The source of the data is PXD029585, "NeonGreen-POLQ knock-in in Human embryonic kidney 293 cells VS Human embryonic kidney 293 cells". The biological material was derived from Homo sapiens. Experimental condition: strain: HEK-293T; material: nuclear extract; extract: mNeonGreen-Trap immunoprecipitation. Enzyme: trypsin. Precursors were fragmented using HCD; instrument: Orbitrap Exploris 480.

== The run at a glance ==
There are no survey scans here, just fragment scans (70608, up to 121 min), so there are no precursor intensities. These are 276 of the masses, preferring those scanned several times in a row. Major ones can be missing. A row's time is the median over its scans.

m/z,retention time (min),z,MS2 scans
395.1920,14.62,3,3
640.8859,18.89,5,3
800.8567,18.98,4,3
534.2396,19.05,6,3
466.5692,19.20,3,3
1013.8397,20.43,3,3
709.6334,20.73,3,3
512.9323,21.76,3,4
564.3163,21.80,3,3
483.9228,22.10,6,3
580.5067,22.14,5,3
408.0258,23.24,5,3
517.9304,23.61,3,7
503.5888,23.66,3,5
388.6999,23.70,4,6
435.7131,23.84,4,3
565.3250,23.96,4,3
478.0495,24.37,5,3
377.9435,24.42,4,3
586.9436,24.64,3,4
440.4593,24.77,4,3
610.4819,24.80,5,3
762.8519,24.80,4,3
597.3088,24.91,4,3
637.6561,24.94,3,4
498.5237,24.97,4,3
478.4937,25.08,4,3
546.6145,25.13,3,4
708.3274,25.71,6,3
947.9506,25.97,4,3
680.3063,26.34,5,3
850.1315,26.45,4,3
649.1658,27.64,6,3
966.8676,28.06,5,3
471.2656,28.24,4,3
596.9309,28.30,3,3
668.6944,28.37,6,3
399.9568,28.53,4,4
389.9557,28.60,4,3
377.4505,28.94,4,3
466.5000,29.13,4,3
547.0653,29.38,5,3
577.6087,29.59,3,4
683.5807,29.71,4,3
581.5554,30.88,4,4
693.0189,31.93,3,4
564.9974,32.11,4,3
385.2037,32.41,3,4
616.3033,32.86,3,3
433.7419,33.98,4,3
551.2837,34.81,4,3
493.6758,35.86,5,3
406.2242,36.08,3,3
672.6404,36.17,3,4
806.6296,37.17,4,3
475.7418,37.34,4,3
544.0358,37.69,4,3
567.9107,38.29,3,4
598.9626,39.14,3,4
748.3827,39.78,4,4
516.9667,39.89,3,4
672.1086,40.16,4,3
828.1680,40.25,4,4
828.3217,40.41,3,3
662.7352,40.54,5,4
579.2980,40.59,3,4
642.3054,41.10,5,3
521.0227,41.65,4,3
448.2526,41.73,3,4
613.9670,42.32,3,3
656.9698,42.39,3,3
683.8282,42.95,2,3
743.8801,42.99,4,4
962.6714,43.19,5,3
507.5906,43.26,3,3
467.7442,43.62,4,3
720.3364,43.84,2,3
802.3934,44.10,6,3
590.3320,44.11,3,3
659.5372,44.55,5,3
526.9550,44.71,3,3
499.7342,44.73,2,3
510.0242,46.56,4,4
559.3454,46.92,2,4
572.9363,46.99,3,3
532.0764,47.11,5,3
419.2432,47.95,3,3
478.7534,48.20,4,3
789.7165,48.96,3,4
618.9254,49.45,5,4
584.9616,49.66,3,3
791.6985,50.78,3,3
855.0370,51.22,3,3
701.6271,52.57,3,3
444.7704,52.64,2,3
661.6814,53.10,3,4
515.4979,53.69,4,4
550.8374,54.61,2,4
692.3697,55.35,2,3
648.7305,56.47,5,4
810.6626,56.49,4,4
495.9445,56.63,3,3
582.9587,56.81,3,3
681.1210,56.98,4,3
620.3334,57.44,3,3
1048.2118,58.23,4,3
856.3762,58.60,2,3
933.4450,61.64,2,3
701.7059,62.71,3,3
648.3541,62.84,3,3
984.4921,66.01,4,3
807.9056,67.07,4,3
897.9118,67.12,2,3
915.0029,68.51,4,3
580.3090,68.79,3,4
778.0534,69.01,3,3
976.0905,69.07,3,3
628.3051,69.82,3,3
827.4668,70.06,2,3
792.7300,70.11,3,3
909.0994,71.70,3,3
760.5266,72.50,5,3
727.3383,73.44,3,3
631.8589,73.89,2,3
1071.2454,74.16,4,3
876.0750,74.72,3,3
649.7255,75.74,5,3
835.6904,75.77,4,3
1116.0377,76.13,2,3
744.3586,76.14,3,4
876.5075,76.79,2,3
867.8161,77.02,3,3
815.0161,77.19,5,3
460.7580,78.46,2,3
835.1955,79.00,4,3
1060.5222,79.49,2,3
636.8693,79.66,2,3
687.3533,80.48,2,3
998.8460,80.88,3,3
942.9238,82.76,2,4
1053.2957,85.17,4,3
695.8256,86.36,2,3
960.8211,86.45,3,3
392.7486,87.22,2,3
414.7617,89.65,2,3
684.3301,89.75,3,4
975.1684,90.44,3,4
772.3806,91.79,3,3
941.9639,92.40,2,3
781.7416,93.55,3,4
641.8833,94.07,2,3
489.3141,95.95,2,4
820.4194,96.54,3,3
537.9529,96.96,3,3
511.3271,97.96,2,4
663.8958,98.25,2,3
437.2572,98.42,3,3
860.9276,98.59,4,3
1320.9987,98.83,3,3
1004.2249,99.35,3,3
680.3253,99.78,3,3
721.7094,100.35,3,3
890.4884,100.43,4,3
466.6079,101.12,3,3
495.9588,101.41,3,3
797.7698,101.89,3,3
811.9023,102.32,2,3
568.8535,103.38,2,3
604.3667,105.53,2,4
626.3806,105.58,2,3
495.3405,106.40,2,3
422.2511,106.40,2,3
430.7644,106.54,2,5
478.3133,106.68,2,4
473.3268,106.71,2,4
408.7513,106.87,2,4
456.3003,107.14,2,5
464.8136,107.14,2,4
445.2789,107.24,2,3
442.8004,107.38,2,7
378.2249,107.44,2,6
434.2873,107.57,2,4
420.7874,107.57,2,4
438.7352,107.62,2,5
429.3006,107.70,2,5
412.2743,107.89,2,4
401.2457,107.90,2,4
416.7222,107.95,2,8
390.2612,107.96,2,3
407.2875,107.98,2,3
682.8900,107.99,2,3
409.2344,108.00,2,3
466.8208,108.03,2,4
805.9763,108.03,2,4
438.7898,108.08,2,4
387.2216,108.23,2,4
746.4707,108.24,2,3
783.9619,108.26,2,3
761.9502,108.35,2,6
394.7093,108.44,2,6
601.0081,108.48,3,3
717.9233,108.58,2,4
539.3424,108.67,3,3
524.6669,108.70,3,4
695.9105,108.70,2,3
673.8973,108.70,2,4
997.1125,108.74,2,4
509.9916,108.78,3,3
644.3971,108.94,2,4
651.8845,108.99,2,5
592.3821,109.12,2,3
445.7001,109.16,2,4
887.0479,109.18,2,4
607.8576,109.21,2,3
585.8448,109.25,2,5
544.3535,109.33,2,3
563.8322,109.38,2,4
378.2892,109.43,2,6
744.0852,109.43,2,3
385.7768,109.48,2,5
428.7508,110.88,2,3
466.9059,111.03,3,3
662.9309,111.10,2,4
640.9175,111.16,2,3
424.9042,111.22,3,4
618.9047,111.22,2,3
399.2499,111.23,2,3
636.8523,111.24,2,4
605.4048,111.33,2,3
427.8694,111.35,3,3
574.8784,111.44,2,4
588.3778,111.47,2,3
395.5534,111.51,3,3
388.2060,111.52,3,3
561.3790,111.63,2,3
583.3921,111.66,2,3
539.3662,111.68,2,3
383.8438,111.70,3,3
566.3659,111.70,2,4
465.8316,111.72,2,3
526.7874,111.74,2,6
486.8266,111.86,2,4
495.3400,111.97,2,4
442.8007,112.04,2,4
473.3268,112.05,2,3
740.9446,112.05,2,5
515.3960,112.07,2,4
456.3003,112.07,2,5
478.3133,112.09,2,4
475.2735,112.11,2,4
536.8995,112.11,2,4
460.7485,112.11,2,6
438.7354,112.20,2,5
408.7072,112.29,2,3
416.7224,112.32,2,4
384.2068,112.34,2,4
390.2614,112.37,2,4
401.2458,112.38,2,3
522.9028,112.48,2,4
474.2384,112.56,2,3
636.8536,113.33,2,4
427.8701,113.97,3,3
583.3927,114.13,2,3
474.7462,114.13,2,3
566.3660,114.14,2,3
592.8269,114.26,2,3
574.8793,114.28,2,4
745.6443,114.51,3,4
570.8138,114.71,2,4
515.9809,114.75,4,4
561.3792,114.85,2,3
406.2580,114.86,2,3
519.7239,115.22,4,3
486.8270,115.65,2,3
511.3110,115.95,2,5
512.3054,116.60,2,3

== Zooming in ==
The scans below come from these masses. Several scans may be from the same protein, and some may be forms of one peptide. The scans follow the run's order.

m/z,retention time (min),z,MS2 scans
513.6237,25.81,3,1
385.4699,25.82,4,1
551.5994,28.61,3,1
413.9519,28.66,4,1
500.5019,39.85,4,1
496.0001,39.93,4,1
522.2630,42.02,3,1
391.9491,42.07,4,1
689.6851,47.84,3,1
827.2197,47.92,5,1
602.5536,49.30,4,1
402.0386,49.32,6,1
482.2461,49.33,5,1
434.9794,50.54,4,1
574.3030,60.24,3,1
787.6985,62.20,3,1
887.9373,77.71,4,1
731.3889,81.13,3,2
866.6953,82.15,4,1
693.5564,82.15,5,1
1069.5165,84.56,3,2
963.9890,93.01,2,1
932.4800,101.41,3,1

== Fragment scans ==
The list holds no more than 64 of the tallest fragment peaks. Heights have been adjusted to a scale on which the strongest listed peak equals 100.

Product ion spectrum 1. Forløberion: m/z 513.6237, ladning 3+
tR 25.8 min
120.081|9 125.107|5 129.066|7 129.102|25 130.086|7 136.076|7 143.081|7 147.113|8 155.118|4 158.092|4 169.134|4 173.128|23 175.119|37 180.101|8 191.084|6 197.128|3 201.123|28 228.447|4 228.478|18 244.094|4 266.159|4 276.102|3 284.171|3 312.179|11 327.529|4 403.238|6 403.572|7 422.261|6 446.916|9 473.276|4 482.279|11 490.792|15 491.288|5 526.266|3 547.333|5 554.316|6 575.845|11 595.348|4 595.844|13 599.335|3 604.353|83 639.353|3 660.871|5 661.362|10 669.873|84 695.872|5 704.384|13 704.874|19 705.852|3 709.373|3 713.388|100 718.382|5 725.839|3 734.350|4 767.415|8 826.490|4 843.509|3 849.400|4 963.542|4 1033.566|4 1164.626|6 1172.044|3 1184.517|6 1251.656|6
Candidate: LSMGGLHSSRPLKR (confident, 99%)
Source protein: RBPJ-interacting and tubulin-associated protein 1 (RITA1, Q96K30)
Matched peaks:
mz,ion
713.388,y13++
669.873,y12++
604.353,y11++
175.119,y1
201.123,b2
173.128,a2
704.874,y13-NH3++
490.792,y8++
595.844,y11-NH3++
704.384,y13-H2O++
575.845,y10++
482.279,y8-NH3++
661.362,y12-NH3++
446.916,y12+++
403.572,y11+++ iso1
422.261,y7++
403.238,y11+++
547.333,y9++
660.871,y12-H2O++
595.348,y11-H2O++
826.490,y7-NH3
963.542,y8-NH3
158.092,y1-NH3
276.102,SMG internal
843.509,y7

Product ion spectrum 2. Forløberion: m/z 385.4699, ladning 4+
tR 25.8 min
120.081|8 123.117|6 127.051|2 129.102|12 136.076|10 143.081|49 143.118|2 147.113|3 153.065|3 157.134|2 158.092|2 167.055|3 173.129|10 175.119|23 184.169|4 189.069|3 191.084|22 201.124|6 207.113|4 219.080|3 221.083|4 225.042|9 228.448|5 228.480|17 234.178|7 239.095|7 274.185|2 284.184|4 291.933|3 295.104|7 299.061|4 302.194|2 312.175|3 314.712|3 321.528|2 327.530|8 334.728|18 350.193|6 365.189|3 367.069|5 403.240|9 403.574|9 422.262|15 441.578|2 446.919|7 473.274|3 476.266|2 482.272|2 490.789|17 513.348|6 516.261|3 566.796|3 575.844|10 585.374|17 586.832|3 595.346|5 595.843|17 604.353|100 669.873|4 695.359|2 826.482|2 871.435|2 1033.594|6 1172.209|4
The same neutral mass as scan 1, in a different charge state and at about the same time. Shared peaks include that scan's y1, y7++, y8++, y10++, y11++, y11+++, y12++ and y12+++.
Candidate: LSMGGLHSSRPLKR (confident, 99%)
Source protein: RBPJ-interacting and tubulin-associated protein 1 (RITA1, Q96K30)
Matched peaks:
mz,ion
604.353,y11++
175.119,y1
191.084,SM-CO internal
490.789,y8++
595.843,y11-NH3++
422.262,y7++
575.844,y10++
173.129,a2
403.574,y11+++ iso1
403.240,y11+++
327.530,y8+++
446.919,y12+++
201.124,b2
513.348,y4
595.346,y11-H2O++
669.873,y12++
219.080,SM internal
189.069,MG internal
158.092,y1-NH3
482.272,y8-NH3++
826.482,y7-NH3

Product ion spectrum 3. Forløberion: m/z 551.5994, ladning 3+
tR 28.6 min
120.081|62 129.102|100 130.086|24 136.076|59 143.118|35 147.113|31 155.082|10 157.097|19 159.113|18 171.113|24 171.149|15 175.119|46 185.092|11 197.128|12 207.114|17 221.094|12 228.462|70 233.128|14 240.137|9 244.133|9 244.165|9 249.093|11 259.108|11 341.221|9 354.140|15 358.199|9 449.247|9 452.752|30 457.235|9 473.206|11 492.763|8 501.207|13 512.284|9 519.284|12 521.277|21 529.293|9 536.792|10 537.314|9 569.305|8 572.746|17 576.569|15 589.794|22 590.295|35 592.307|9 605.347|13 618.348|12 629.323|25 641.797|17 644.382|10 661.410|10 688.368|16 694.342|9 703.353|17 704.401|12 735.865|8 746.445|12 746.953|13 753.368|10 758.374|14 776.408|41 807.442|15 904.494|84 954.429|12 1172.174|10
Candidate: M[Oxidation]TFSEHPYNNLRK (confident, 99%)
Source protein: Cyclin-dependent kinase 11B (CDK11B, P21127) (or a close relative)
Matched peaks:
mz,ion
129.102,y1-H2O
904.494,y7
120.081,immonium F
136.076,immonium Y
147.113,y1
452.752,y7++
629.323,y10++
130.086,y1-NH3
521.277,y8++
807.442,y6
354.140,SEH internal
501.207,FSEH internal
221.094,a2
249.093,b2
185.092,b2-CH4SO
644.382,y5
753.368,y12++
694.342,y11-NH3++

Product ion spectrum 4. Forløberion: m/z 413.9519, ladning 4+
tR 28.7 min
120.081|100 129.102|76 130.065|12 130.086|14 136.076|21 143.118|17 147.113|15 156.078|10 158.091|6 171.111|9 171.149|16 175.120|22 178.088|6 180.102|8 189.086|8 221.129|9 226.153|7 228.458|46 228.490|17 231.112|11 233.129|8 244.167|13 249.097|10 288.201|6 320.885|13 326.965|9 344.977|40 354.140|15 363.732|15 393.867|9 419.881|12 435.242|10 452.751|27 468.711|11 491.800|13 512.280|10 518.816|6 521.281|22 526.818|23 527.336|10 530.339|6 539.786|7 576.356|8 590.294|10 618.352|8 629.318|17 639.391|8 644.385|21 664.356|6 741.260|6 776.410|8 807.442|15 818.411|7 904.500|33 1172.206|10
The same neutral mass as scan 3, at another charge and at about the same time. Recurring here: scan 3's y1, y5, y6, y7, y7++, y8++ and y10++.
Candidate: M[Oxidation]TFSEHPYNNLRK (confident, 99%)
Source protein: Cyclin-dependent kinase 11B (CDK11B, P21127) (or a close relative)
Matched peaks:
mz,ion
120.081,immonium F
129.102,y1-H2O
904.500,y7
452.751,y7++
521.281,y8++
644.385,y5
136.076,immonium Y
629.318,y10++
354.140,SEH internal
807.442,y6
147.113,y1
130.086,y1-NH3
419.881,y10+++
530.339,y4

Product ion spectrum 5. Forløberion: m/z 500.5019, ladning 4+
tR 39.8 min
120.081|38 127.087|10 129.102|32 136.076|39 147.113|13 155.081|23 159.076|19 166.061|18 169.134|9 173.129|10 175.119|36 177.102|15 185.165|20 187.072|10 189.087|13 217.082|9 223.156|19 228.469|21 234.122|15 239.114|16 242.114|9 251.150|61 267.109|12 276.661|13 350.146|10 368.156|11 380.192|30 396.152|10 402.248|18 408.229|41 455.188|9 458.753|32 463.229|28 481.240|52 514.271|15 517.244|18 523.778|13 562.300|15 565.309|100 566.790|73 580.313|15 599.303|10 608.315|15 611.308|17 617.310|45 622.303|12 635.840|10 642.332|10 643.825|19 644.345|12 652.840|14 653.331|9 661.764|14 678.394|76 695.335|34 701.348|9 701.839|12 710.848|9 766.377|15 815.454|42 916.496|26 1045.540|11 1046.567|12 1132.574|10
Candidate: LHETVDATSETHIYQVR (confident, 99%)
Source protein: Cleavage and polyadenylation specificity factor subunit 2 (CPSF2, Q9P2I0)
Matched peaks:
mz,ion
565.309,y4
678.394,y5
566.790,y9++
251.150,b2
481.240,b4
617.310,y10++
815.454,y6
408.229,y6++
136.076,immonium Y
175.119,y1
695.335,b6
458.753,y7++
380.192,b3
463.229,b4-H2O
916.496,y7
223.156,a2
159.076,DA-CO internal
643.825,y11-H2O++
402.248,y3
239.114,TH internal
608.315,y10-H2O++
514.271,y8-H2O++
580.313,b5
562.300,b5-H2O
766.377,b7
189.087,TS internal
701.839,y12-NH3++
267.109,HE internal
368.156,HET internal
1045.540,y8
350.146,HET-H2O internal
1132.574,y9
187.072,DA internal
217.082,SE internal
455.188,SETH internal

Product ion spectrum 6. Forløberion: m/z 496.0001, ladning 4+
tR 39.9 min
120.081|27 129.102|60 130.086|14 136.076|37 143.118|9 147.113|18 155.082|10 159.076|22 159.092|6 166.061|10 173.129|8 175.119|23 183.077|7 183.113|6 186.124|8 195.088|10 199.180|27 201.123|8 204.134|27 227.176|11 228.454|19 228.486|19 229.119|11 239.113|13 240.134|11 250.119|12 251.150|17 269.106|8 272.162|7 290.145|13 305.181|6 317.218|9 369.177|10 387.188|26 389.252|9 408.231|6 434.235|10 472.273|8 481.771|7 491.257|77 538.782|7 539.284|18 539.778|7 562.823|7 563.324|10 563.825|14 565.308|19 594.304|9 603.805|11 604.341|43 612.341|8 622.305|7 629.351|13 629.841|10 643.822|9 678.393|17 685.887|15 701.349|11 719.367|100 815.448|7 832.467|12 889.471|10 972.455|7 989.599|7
Candidate: LHETVDAT[Dehydrated]SETHIYQVR (unlikely, 10%); or LHETVDATSET[Dehydrated]HIYQVR (unlikely, 10%); or LHETVDATS[Dehydrated]ETHIYQVR (unlikely, 10%); or LHETVDATSE[Dehydrated]THIYQVR (unlikely, 5%)
Source protein: Cleavage and polyadenylation specificity factor subunit 2 (CPSF2, Q9P2I0), if the peptide is right
Matched peaks (best match):
mz,ion
136.076,immonium Y
175.119,y1
565.308,y4
678.393,y5
251.150,b2
701.349,y12++
643.822,y11++
815.448,y6
408.231,y6++

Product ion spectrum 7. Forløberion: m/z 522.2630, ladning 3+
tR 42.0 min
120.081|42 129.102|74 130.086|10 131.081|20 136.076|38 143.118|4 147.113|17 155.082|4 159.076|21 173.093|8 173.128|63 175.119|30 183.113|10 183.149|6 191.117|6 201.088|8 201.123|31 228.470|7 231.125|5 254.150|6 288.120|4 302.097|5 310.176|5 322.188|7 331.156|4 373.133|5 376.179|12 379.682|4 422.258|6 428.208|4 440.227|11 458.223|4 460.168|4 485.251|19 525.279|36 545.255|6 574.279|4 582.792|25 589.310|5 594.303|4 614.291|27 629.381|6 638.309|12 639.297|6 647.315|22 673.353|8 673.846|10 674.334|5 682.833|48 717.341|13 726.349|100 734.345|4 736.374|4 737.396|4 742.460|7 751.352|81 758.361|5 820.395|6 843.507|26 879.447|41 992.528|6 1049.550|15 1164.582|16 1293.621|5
Candidate: ISAEDGLKHEYFR (confident, 99%)
Source protein: Cyclin-dependent kinase 11B (CDK11B, P21127) (or a close relative)
Matched peaks:
mz,ion
726.349,y12++
751.352,y5
173.128,a2
682.833,y11++
120.081,immonium F
879.447,y6
136.076,immonium Y
525.279,y8++
201.123,b2
175.119,y1
614.291,y4
582.792,y9++
647.315,y10++
159.076,SA internal
131.081,SA-CO internal
485.251,y3
1164.582,y9
1049.550,y8
717.341,y12-H2O++
376.179,y5++
638.309,y10-H2O++
440.227,y6++
183.113,b2-H2O
173.093,AE-CO internal
201.088,AE internal
322.188,y2
254.150,b3-H2O
992.528,y7
1293.621,y10
302.097,EDG internal
373.133,AEDG internal
574.279,y9-NH3++
288.120,SAE internal

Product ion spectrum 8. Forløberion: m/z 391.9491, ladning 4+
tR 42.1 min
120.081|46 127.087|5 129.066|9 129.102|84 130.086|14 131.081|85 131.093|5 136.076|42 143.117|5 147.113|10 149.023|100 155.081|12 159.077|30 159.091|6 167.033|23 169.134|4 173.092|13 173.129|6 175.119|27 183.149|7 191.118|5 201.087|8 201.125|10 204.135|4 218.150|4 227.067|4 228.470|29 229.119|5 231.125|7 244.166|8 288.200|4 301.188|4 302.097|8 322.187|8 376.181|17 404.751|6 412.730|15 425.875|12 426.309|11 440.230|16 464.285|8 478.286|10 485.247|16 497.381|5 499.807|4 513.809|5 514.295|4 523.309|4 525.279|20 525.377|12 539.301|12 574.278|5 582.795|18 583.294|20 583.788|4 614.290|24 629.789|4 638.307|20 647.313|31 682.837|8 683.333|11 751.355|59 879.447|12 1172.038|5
Same neutral mass as scan 7, at another charge and at about the same time. The peaks in common include that scan's y5, y5++, y6, y6++, y8++, y9++, y10++ and y11++.
Candidate: ISAEDGLKHEYFR (confident, 99%)
Source protein: Cyclin-dependent kinase 11B (CDK11B, P21127) (or a close relative)
Matched peaks:
mz,ion
751.355,y5
120.081,immonium F
136.076,immonium Y
647.313,y10++
175.119,y1
614.290,y4
583.294,y9++ iso1
638.307,y10-H2O++
525.279,y8++
582.795,y9++
376.181,y5++
485.247,y3
440.230,y6++
879.447,y6
683.333,y11++ iso1
201.125,b2
682.837,y11++
302.097,EDG internal
322.187,y2
244.166,a3
173.129,a2
574.278,y9-NH3++

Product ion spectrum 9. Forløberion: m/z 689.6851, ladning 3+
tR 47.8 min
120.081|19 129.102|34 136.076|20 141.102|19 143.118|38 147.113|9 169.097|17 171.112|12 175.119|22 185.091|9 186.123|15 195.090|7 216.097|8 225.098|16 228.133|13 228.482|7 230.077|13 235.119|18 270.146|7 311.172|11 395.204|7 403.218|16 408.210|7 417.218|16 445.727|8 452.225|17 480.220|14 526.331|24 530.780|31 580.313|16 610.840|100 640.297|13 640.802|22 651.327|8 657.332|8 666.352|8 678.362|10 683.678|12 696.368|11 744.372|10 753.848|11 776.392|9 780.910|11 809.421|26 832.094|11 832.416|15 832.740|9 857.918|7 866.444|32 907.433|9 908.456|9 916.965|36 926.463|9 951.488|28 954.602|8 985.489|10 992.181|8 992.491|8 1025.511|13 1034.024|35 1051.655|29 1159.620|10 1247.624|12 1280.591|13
Candidate: PHTNGPQDLRPSTSGVTFR (confident, 99%)
Source protein: RBPJ-interacting and tubulin-associated protein 1 (RITA1, Q96K30)
Matched peaks:
mz,ion
610.840,y11++
916.965,y17++
1034.024,p++
866.444,y16++
951.488,y9
809.421,y15++
175.119,y1
120.081,immonium F
235.119,b2
683.678,p-H2O+++
780.910,y14++
985.489,y18++
908.456,y17-NH3++
657.332,y18+++
666.352,y6

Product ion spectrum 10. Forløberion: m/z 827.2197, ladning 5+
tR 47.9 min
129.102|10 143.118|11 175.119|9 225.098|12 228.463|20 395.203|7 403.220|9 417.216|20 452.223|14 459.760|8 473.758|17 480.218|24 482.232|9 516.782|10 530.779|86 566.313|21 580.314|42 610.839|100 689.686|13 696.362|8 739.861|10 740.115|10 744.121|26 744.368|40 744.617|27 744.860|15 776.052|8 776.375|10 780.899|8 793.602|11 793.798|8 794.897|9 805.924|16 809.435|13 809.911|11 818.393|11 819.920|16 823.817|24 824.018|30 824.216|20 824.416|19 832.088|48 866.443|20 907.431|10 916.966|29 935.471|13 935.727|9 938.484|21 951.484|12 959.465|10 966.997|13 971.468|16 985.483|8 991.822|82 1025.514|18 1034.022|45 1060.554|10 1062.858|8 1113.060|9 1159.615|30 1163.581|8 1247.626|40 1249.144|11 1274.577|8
Relative to scan 9, the neutral mass is about 2065.03 Da heavier. The peaks in common include that scan's y1, y9, y11++, y14++, y16++, y17++ and y18++.
Candidate: GLSHSLTHLNVPSTGHPATSAPHTNGPQDLRPSTSGVTFR (confident, 99%)
Source protein: RBPJ-interacting and tubulin-associated protein 1 (RITA1, Q96K30)
Matched peaks:
mz,ion
610.839,y11++
530.779,b10++
991.822,y29+++
832.088,y24+++
1034.022,y19++
580.314,b11++
1247.626,y24++
824.018,p-NH3^5 iso1
1159.615,b11
916.966,y17++
480.218,PSTGH internal
823.817,p-NH3^5
824.216,p-NH3^5 iso2
866.443,y16++
417.216,b8++
824.416,p-NH3^5 iso3
1025.514,y19-NH3++
473.758,b9++
819.920,b16++
971.468,b29+++
689.686,y19+++
951.484,y9
225.098,SH internal
143.118,a2
959.465,y28+++
1060.554,b10
175.119,y1
1113.060,y21++
482.232,b5
776.052,y22+++
780.899,y14++
1062.858,y31+++
1163.581,y22++
985.483,y18++
696.362,b7
395.203,b4

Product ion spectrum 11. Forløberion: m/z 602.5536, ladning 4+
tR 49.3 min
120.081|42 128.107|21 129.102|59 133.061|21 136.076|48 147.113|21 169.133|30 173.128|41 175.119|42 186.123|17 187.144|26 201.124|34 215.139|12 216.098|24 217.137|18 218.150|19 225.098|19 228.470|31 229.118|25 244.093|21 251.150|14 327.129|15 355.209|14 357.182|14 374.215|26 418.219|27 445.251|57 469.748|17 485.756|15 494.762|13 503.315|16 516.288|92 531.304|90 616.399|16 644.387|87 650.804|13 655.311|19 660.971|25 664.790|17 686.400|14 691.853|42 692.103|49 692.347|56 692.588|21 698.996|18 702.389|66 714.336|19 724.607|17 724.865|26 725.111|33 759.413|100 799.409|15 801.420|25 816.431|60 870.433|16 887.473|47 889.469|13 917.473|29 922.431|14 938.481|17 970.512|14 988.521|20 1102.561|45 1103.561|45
Candidate: VTIIHSHSSFSAMAHDALFHAK (probable, 90%)
Source protein: Phosphatidylinositol N-acetylglucosaminyltransferase subunit A (PIGA, P37287)
Matched peaks:
mz,ion
129.102,y1-H2O
120.081,immonium F
173.128,a2
201.124,b2
660.971,y18+++
801.420,y7
147.113,y1
218.150,y2
938.481,y8
469.748,y8++
355.209,y3
686.400,y6
922.431,y17++
Probably co-isolated: RNFILDQTNVSAAAQR (3+, m/z 601.99): y1 175.119, y3 374.215, b3 418.219, y4 445.251, y5 516.288, b4 531.304, b5 644.387, y7 702.389, b6 759.413, y8 816.431, b7 887.473, b8 988.521, b9 1102.561

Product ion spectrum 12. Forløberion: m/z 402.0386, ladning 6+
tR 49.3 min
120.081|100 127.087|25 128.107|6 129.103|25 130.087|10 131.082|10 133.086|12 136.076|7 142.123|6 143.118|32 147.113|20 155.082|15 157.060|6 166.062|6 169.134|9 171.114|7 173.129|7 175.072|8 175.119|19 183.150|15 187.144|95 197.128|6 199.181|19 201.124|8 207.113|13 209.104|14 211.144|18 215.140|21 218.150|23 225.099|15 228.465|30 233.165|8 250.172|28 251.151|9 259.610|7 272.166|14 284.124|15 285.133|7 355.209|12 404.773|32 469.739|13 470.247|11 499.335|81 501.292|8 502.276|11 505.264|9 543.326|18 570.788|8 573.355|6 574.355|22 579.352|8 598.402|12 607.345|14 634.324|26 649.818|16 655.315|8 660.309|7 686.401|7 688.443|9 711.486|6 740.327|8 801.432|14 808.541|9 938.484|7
The same neutral mass as scan 11, at another charge and at about the same time. Shared peaks include that scan's b2, y1, y2, y3, y6, y7, y8 and y8++.
Candidate: VTIIHSHSSFSAMAHDALFHAK (confident, 99%)
Source protein: Phosphatidylinositol N-acetylglucosaminyltransferase subunit A (PIGA, P37287)
Matched peaks:
mz,ion
120.081,immonium F
634.324,b12++
129.103,y1-H2O
218.150,y2
147.113,y1
649.818,y12++
801.432,y7
469.739,y8++
355.209,y3
502.276,y4
130.087,y1-NH3
505.264,y9++
570.788,y10++
201.124,b2
173.129,a2
686.401,y6
938.484,y8

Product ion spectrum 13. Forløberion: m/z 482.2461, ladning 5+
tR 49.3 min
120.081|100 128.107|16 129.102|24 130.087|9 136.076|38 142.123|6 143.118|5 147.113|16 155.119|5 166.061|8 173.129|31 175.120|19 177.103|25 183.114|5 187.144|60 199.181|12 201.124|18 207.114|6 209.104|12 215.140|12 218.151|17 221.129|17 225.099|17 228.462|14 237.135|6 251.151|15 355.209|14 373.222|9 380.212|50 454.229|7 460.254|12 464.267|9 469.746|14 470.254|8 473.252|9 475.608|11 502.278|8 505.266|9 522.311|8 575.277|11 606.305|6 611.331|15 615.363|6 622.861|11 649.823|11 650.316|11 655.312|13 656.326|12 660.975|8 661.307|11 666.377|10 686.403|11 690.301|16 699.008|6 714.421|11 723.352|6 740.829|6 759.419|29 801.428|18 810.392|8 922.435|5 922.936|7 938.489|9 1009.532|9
The same neutral mass as scan 12, in a different charge state and at about the same time. The peaks in common include scan 12's y3, y4, y6, y7, y8, y8++, y9++ and y12++.
Candidate: VTIIHSHSSFSAMAHDALFHAK (confident, 99%)
Source protein: Phosphatidylinositol N-acetylglucosaminyltransferase subunit A (PIGA, P37287)
Matched peaks:
mz,ion
120.081,immonium F
173.129,a2
129.102,y1-H2O
801.428,y7
201.124,b2
218.151,y2
147.113,y1
469.746,y8++
355.209,y3
686.403,y6
661.307,y18+++ iso1
649.823,y12++
130.087,y1-NH3
938.489,y8
1009.532,y9
505.266,y9++
502.278,y4
660.975,y18+++
810.392,y15++
922.936,y17++ iso1
723.352,y13++
606.305,y11++
615.363,y5
922.435,y17++
183.114,b2-H2O
Probably co-isolated: VHVQFFDDSPTR (3+, m/z 483.24): y1 175.120, b2 237.135, y3 373.222, y4 460.254, y5 575.277, b5 611.331

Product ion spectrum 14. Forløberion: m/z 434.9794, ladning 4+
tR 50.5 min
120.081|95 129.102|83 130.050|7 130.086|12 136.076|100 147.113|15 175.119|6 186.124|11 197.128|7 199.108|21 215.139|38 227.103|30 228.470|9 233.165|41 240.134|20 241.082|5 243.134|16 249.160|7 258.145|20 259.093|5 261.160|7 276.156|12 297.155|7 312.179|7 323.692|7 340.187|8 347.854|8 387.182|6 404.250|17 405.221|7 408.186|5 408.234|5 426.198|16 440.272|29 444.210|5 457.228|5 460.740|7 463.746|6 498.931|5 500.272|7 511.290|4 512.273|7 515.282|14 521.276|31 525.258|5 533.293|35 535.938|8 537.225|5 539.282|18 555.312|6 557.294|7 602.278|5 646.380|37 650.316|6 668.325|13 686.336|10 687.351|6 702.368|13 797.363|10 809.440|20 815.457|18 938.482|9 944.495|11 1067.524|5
Candidate: LEGKELEEYLEKEK (confident, 99%)
Source protein: Cleavage and polyadenylation specificity factor subunit 2 (CPSF2, Q9P2I0)
Matched peaks:
mz,ion
136.076,immonium Y
129.102,y1-H2O
215.139,a2
646.380,y5
533.293,y4
809.440,y6
258.145,y2-H2O
539.282,b5-H2O
404.250,y3
243.134,b2
147.113,y1
515.282,y4-H2O
276.156,y2
130.086,y1-NH3
938.482,y7
460.740,y7-H2O++
557.294,b5
500.272,KELE internal
405.221,y6++
323.692,y5++
525.258,y8-H2O++
444.210,EGKE internal
1067.524,y8
498.931,y12+++
Probably co-isolated: LFPELFDHRK (3+, m/z 434.57): b2 261.160, y3 440.272, y5 702.368, y6 815.457, y7 944.495

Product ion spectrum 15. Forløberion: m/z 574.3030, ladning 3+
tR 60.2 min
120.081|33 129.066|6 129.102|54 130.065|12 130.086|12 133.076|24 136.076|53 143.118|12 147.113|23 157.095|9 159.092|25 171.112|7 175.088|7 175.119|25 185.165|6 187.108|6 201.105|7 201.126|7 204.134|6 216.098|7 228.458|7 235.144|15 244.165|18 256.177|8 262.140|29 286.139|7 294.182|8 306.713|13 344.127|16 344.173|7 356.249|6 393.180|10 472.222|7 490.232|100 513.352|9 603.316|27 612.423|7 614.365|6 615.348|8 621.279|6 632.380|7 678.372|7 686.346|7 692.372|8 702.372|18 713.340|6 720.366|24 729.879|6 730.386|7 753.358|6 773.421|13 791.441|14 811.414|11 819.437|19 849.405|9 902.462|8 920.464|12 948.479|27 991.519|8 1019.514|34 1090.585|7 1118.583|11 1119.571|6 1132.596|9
Candidate: VYDRVSVEAVLPMDK (confident, 99%)
Source protein: Phosphatidylinositol N-acetylglucosaminyltransferase subunit A (PIGA, P37287)
Matched peaks:
mz,ion
490.232,y4
129.102,y1-H2O
136.076,immonium Y
1019.514,b9
262.140,y2
948.479,b8
603.316,y5
720.366,b6
147.113,y1
819.437,b7
344.127,PMD internal
235.144,a2
791.441,a7
773.421,y7
130.086,y1-NH3
143.118,AV-CO internal
811.414,y14++
1118.583,b10
393.180,y3
902.462,y8
991.519,a9
692.372,a6
256.177,RV internal
730.386,b13++
171.112,AV internal
1090.585,a10
472.222,y4-H2O
729.879,y13++
187.108,VS internal

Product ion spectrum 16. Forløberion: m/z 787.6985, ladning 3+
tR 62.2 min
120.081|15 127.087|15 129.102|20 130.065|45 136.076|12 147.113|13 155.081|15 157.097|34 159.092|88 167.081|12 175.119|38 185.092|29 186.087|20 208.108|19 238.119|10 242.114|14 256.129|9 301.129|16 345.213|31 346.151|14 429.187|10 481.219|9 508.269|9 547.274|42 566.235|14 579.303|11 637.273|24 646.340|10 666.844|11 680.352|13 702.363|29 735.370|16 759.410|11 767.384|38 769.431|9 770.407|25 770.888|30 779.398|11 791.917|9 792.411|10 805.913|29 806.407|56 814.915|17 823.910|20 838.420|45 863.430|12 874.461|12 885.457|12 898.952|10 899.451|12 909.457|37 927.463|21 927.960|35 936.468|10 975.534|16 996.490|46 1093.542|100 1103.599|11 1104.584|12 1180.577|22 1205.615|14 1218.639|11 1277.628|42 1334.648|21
Candidate: LESGLTNGDEPMDQDLSDVPTK (possible, 60%)
Source protein: Cleavage and polyadenylation specificity factor subunit 2 (CPSF2, Q9P2I0), if the peptide is right
Matched peaks:
mz,ion
345.213,y3
129.102,y1-H2O
147.113,y1
646.340,y6

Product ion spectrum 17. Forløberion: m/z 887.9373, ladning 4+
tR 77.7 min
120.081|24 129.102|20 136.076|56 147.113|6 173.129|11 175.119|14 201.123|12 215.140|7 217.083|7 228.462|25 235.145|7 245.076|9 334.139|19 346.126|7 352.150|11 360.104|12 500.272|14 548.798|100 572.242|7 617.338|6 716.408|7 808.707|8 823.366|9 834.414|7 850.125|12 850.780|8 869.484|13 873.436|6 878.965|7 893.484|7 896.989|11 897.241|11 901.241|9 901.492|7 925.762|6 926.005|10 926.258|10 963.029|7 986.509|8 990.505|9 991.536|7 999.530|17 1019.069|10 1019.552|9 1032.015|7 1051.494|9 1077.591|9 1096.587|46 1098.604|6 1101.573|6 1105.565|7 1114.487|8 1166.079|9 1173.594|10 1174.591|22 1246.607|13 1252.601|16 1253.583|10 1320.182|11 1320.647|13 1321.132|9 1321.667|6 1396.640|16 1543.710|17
Candidate: TSYVDETLFGSPAGTRPTPPDFDPPWVEKANR selected as M+1 (probable, 90%)
Source protein: RBPJ-interacting and tubulin-associated protein 1 (RITA1, Q96K30)
Matched peaks:
mz,ion
548.798,y9++
136.076,immonium Y
1096.587,y9
120.081,immonium F
1174.591,y21++
334.139,b3-H2O
999.530,y8
175.119,y1
500.272,y8++
1246.607,y23++
352.150,b3
245.076,DE internal
1166.079,y21-NH3++
217.083,DE-CO internal
834.414,y14++
346.126,DET internal
716.408,y6
215.140,TL internal
617.338,y5

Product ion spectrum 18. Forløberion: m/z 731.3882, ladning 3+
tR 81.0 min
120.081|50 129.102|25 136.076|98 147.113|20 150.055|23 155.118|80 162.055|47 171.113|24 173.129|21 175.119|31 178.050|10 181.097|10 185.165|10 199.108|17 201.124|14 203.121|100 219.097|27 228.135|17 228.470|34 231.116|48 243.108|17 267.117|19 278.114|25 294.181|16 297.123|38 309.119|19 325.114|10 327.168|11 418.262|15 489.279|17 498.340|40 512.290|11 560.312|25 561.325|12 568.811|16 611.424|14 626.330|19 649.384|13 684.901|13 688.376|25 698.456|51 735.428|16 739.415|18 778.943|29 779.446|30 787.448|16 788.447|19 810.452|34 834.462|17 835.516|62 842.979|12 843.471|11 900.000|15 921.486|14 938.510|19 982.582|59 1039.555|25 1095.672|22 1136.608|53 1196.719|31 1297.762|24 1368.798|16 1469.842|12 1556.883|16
Candidate: VMYNQSTATTLFHSLPLLR (confident, 99%)
Source protein: Phosphatidylinositol N-acetylglucosaminyltransferase subunit A (PIGA, P37287)
Matched peaks:
mz,ion
203.121,a2
136.076,immonium Y
835.516,y7
982.582,y8
698.456,y6
120.081,immonium F
231.116,b2
498.340,y4
175.119,y1
1196.719,y10
779.446,y14++ iso1
778.943,y14++
278.114,YN internal
1297.762,y11
1095.672,y9
173.129,SL-CO internal
243.108,NQ internal
834.462,y15-NH3++
1368.798,y12
735.428,y13++
1556.883,y14
900.000,y16++
418.262,y7++
611.424,y5
201.124,SL internal
684.901,y12++
649.384,y11++
1469.842,y13
842.979,y15++

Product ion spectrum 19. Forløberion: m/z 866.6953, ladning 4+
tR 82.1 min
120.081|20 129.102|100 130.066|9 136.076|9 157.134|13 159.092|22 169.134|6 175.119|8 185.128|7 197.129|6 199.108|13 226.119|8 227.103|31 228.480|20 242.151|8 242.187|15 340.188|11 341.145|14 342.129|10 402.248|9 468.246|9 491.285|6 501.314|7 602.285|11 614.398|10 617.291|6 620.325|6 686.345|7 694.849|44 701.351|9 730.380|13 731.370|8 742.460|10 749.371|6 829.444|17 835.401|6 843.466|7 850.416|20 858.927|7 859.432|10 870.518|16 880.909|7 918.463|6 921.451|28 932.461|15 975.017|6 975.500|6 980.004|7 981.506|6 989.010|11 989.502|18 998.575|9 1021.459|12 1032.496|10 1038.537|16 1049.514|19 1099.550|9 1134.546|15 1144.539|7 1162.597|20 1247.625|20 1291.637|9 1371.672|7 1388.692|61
Candidate: IKWDEYGEIIKPEDFLVPELQATEEEKSK (confident, 99%)
Source protein: Cleavage and polyadenylation specificity factor subunit 2 (CPSF2, Q9P2I0)
Matched peaks:
mz,ion
129.102,y1-H2O
1388.692,y12
694.849,y12++
227.103,PE internal
921.451,y8
159.092,immonium W
1162.597,y10
850.416,y7
120.081,immonium F
1247.625,b10
1049.514,y9
1038.537,b17++
932.461,b15++
1134.546,b9
242.187,b2
199.108,PE-CO internal
1021.459,b8
989.010,b16++
602.285,PEDFL internal
340.188,PEL internal
859.432,b14++ iso1
342.129,PED internal
136.076,immonium Y
701.351,PEDFLV internal
468.246,PELQ internal
1291.637,y11
242.151,LQ internal
858.927,b14++
980.004,b16-H2O++
1371.672,y12-NH3
749.371,y6
835.401,b6
491.285,y4
169.134,VP-CO internal
620.325,y5
197.129,VP internal

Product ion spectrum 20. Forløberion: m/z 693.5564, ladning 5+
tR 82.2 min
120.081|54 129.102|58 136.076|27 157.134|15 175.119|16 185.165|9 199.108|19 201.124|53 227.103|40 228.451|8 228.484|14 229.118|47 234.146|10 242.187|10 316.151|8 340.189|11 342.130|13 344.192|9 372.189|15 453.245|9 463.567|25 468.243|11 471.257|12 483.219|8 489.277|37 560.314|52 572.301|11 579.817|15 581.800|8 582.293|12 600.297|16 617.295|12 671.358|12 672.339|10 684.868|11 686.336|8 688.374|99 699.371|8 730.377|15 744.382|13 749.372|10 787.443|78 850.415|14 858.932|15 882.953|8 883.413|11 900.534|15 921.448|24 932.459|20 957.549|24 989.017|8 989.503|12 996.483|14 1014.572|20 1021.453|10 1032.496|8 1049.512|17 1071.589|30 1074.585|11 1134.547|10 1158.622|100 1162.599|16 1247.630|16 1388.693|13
The same neutral mass as scan 19, in a different charge state and at about the same time. The peaks in common include that scan's b15++, b16++, y6, y7, y8, y9, y10 and y12.
Candidate: IKWDEYGEIIKPEDFLVPELQATEEEKSK (confident, 99%)
Source protein: Cleavage and polyadenylation specificity factor subunit 2 (CPSF2, Q9P2I0)
Matched peaks:
mz,ion
688.374,b11++
129.102,y1-H2O
120.081,immonium F
136.076,immonium Y
463.567,y12+++
921.448,y8
932.459,b15++
1049.512,y9
1247.630,b10
1162.599,y10
858.932,b14++
850.415,y7
996.483,y17++
1388.693,y12
342.130,PED internal
744.382,y13++
340.189,PEL internal
468.243,PELQ internal
242.187,b2
1021.453,b8
1134.547,b9
672.339,b5
749.372,y6
234.146,y2
989.017,b16++
581.800,y10++
1032.496,y9-NH3
686.336,y12-NH3++

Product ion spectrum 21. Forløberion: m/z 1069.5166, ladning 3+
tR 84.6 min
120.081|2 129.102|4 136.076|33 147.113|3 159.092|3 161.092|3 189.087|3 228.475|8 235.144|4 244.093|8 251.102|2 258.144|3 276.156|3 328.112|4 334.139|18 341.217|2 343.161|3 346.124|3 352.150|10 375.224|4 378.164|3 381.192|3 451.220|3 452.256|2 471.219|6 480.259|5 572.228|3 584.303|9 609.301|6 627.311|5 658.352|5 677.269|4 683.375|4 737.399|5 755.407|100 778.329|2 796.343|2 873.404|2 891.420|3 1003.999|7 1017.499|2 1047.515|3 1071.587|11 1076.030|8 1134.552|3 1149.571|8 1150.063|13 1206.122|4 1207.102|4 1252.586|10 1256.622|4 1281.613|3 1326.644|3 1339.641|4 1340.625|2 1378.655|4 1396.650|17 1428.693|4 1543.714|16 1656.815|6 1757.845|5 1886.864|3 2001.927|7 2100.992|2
Candidate: TSYVDETLFGSPAGTRPTPPDFDPPWVEK (confident, 99%)
Source protein: RBPJ-interacting and tubulin-associated protein 1 (RITA1, Q96K30)
Matched peaks:
mz,ion
755.407,y6
136.076,immonium Y
334.139,b3-H2O
1150.063,y21++ iso1
352.150,b3
1149.571,y21++
1076.030,y20++
1003.999,y18++
609.301,PPWVE internal
658.352,y5
737.399,y6-H2O
480.259,PPWV internal
1256.622,y23++
1378.655,y25++
129.102,y1-H2O
1206.122,y22++
375.224,y3
328.112,DET-H2O internal
677.269,b6-H2O
276.156,y2
346.124,DET internal
189.087,b2
451.220,b4
159.092,immonium W
258.144,y2-H2O
161.092,a2
378.164,YVD internal
891.420,b8-H2O
147.113,y1
1047.515,y19++
1326.644,y11
381.192,PPW internal
778.329,b7-H2O
120.081,immonium F
251.102,SY internal
796.343,b7
1017.499,y8

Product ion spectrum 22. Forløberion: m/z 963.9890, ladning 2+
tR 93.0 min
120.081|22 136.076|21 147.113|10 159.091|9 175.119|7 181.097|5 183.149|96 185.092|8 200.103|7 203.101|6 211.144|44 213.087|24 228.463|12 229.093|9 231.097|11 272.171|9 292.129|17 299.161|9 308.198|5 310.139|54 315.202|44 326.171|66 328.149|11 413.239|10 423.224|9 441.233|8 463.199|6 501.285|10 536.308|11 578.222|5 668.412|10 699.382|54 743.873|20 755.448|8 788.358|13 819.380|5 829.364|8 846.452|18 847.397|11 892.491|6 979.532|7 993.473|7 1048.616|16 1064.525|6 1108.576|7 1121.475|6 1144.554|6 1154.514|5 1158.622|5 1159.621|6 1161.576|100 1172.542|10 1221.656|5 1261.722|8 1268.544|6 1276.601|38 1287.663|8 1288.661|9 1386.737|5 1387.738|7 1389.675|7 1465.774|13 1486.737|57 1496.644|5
Candidate: ETPLPIDPSMFPTWPAK (confident, 99%)
Source protein: Cyclin-dependent kinase 11B (CDK11B, P21127) (or a close relative)
Matched peaks:
mz,ion
1161.576,y10
183.149,PL-CO internal
326.171,PID internal
1486.737,y13
310.139,b3-H2O
699.382,y6
211.144,PL internal
315.202,y3
1276.601,y11
213.087,b2-H2O
120.081,immonium F
743.873,y13++
846.452,y7
231.097,b2
328.149,b3
536.308,PLPID internal
147.113,y1
501.285,y4
413.239,a4
423.224,b4-H2O
159.091,immonium W
185.092,PS internal
441.233,b4
1389.675,y12
1064.525,y9
463.199,PSMF internal
1144.554,y10-NH3
203.101,a2
308.198,PLP internal

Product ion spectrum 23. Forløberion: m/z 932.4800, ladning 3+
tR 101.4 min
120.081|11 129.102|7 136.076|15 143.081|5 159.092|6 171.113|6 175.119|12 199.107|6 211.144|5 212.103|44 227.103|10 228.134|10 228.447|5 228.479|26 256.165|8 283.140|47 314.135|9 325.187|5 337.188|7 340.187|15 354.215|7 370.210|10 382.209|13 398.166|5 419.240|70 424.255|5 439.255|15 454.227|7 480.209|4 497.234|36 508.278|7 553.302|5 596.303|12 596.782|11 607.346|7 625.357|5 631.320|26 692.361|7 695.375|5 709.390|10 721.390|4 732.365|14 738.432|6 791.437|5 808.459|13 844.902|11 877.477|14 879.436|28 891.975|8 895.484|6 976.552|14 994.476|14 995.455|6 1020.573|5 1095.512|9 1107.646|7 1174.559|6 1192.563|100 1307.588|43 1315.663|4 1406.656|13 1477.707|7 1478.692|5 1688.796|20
Candidate: AALNPEIVSVIPNAVDPTDFTPDPFR (confident, 99%)
Source protein: Phosphatidylinositol N-acetylglucosaminyltransferase subunit A (PIGA, P37287)
Matched peaks:
mz,ion
1192.563,y10
419.240,y3
283.140,PNA internal
212.103,NP internal
1307.588,y11
497.234,PNAVD internal
879.436,y7
631.320,y5
1688.796,y15
439.255,PEIV internal
340.187,PEI internal
732.365,y6
877.477,b9-H2O
994.476,y8
976.552,b10-H2O
1406.656,y12
808.459,b8
382.209,PNAV internal
596.303,b6
175.119,y1
844.902,y15++
120.081,immonium F
596.782,y10++
709.390,b7
227.103,PE internal
228.134,LN internal
370.210,b4
314.135,DPT internal
1095.512,y9
256.165,b3
454.227,LNPE internal
692.361,b7-NH3
1477.707,y13
1107.646,b11
895.484,b9
199.107,PT internal
171.113,AV internal
1174.559,y10-H2O
143.081,b2
791.437,b8-NH3
625.357,PEIVSV internal
325.187,LNP internal
211.144,IP internal
424.255,VIPN internal

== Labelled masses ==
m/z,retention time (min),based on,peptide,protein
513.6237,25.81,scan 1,LSMGGLHSSRPLKR,RITA1
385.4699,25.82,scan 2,LSMGGLHSSRPLKR,RITA1
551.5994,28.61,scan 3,M[Oxidation]TFSEHPYNNLRK,CDK11B (or a close relative)
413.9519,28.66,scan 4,M[Oxidation]TFSEHPYNNLRK,CDK11B (or a close relative)
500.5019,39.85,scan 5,LHETVDATSETHIYQVR,CPSF2
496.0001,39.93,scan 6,LHETVDAT[Dehydrated]SETHIYQVR (only a guess),"CPSF2, if the peptide is right"
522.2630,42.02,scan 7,ISAEDGLKHEYFR,CDK11B (or a close relative)
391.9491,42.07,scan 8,ISAEDGLKHEYFR,CDK11B (or a close relative)
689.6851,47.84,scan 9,PHTNGPQDLRPSTSGVTFR,RITA1
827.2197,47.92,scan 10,GLSHSLTHLNVPSTGHPATSAPHTNGPQDLRPSTSGVTFR,RITA1
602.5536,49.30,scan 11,VTIIHSHSSFSAMAHDALFHAK,PIGA
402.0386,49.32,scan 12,VTIIHSHSSFSAMAHDALFHAK,PIGA
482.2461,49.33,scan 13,VTIIHSHSSFSAMAHDALFHAK,PIGA
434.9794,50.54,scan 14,LEGKELEEYLEKEK,CPSF2
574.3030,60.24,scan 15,VYDRVSVEAVLPMDK,PIGA
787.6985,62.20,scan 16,LESGLTNGDEPMDQDLSDVPTK (uncertain),"CPSF2, if the peptide is right"
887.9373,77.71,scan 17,TSYVDETLFGSPAGTRPTPPDFDPPWVEKANR selected as M+1,RITA1
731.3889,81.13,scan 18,VMYNQSTATTLFHSLPLLR,PIGA
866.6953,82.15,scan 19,IKWDEYGEIIKPEDFLVPELQATEEEKSK,CPSF2
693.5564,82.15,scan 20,IKWDEYGEIIKPEDFLVPELQATEEEKSK,CPSF2
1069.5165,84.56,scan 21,TSYVDETLFGSPAGTRPTPPDFDPPWVEK,RITA1
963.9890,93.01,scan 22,ETPLPIDPSMFPTWPAK,CDK11B (or a close relative)
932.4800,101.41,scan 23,AALNPEIVSVIPNAVDPTDFTPDPFR,PIGA

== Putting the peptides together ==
- Scans 1, 2, 9, 10, 17 and 21: 5 peptides of RBPJ-interacting and tubulin-associated protein 1 (RITA1, Q96K30). These scans cover residues 31-62 and 183-236 of its 269 residues.
- Scans 3, 4, 7, 8 and 22: 3 peptides of Cyclin-dependent kinase 11B (CDK11B, P21127). These scans cover residues 674-686 and 712-741 of its 795 residues. Each could also come from a close relative.
- Scans 5, 14, 19 and 20: 3 peptides of Cleavage and polyadenylation specificity factor subunit 2 (CPSF2, Q9P2I0). These scans cover residues 387-400, 471-499 and 593-609 of its 782 residues. Scans 6 and 16 may belong here too.
- Scans 11, 12, 13, 15, 18 and 23: 4 peptides of Phosphatidylinositol N-acetylglucosaminyltransferase subunit A (PIGA, P37287). These scans cover residues 96-114, 122-143, 196-221 and 397-411 of its 484 residues.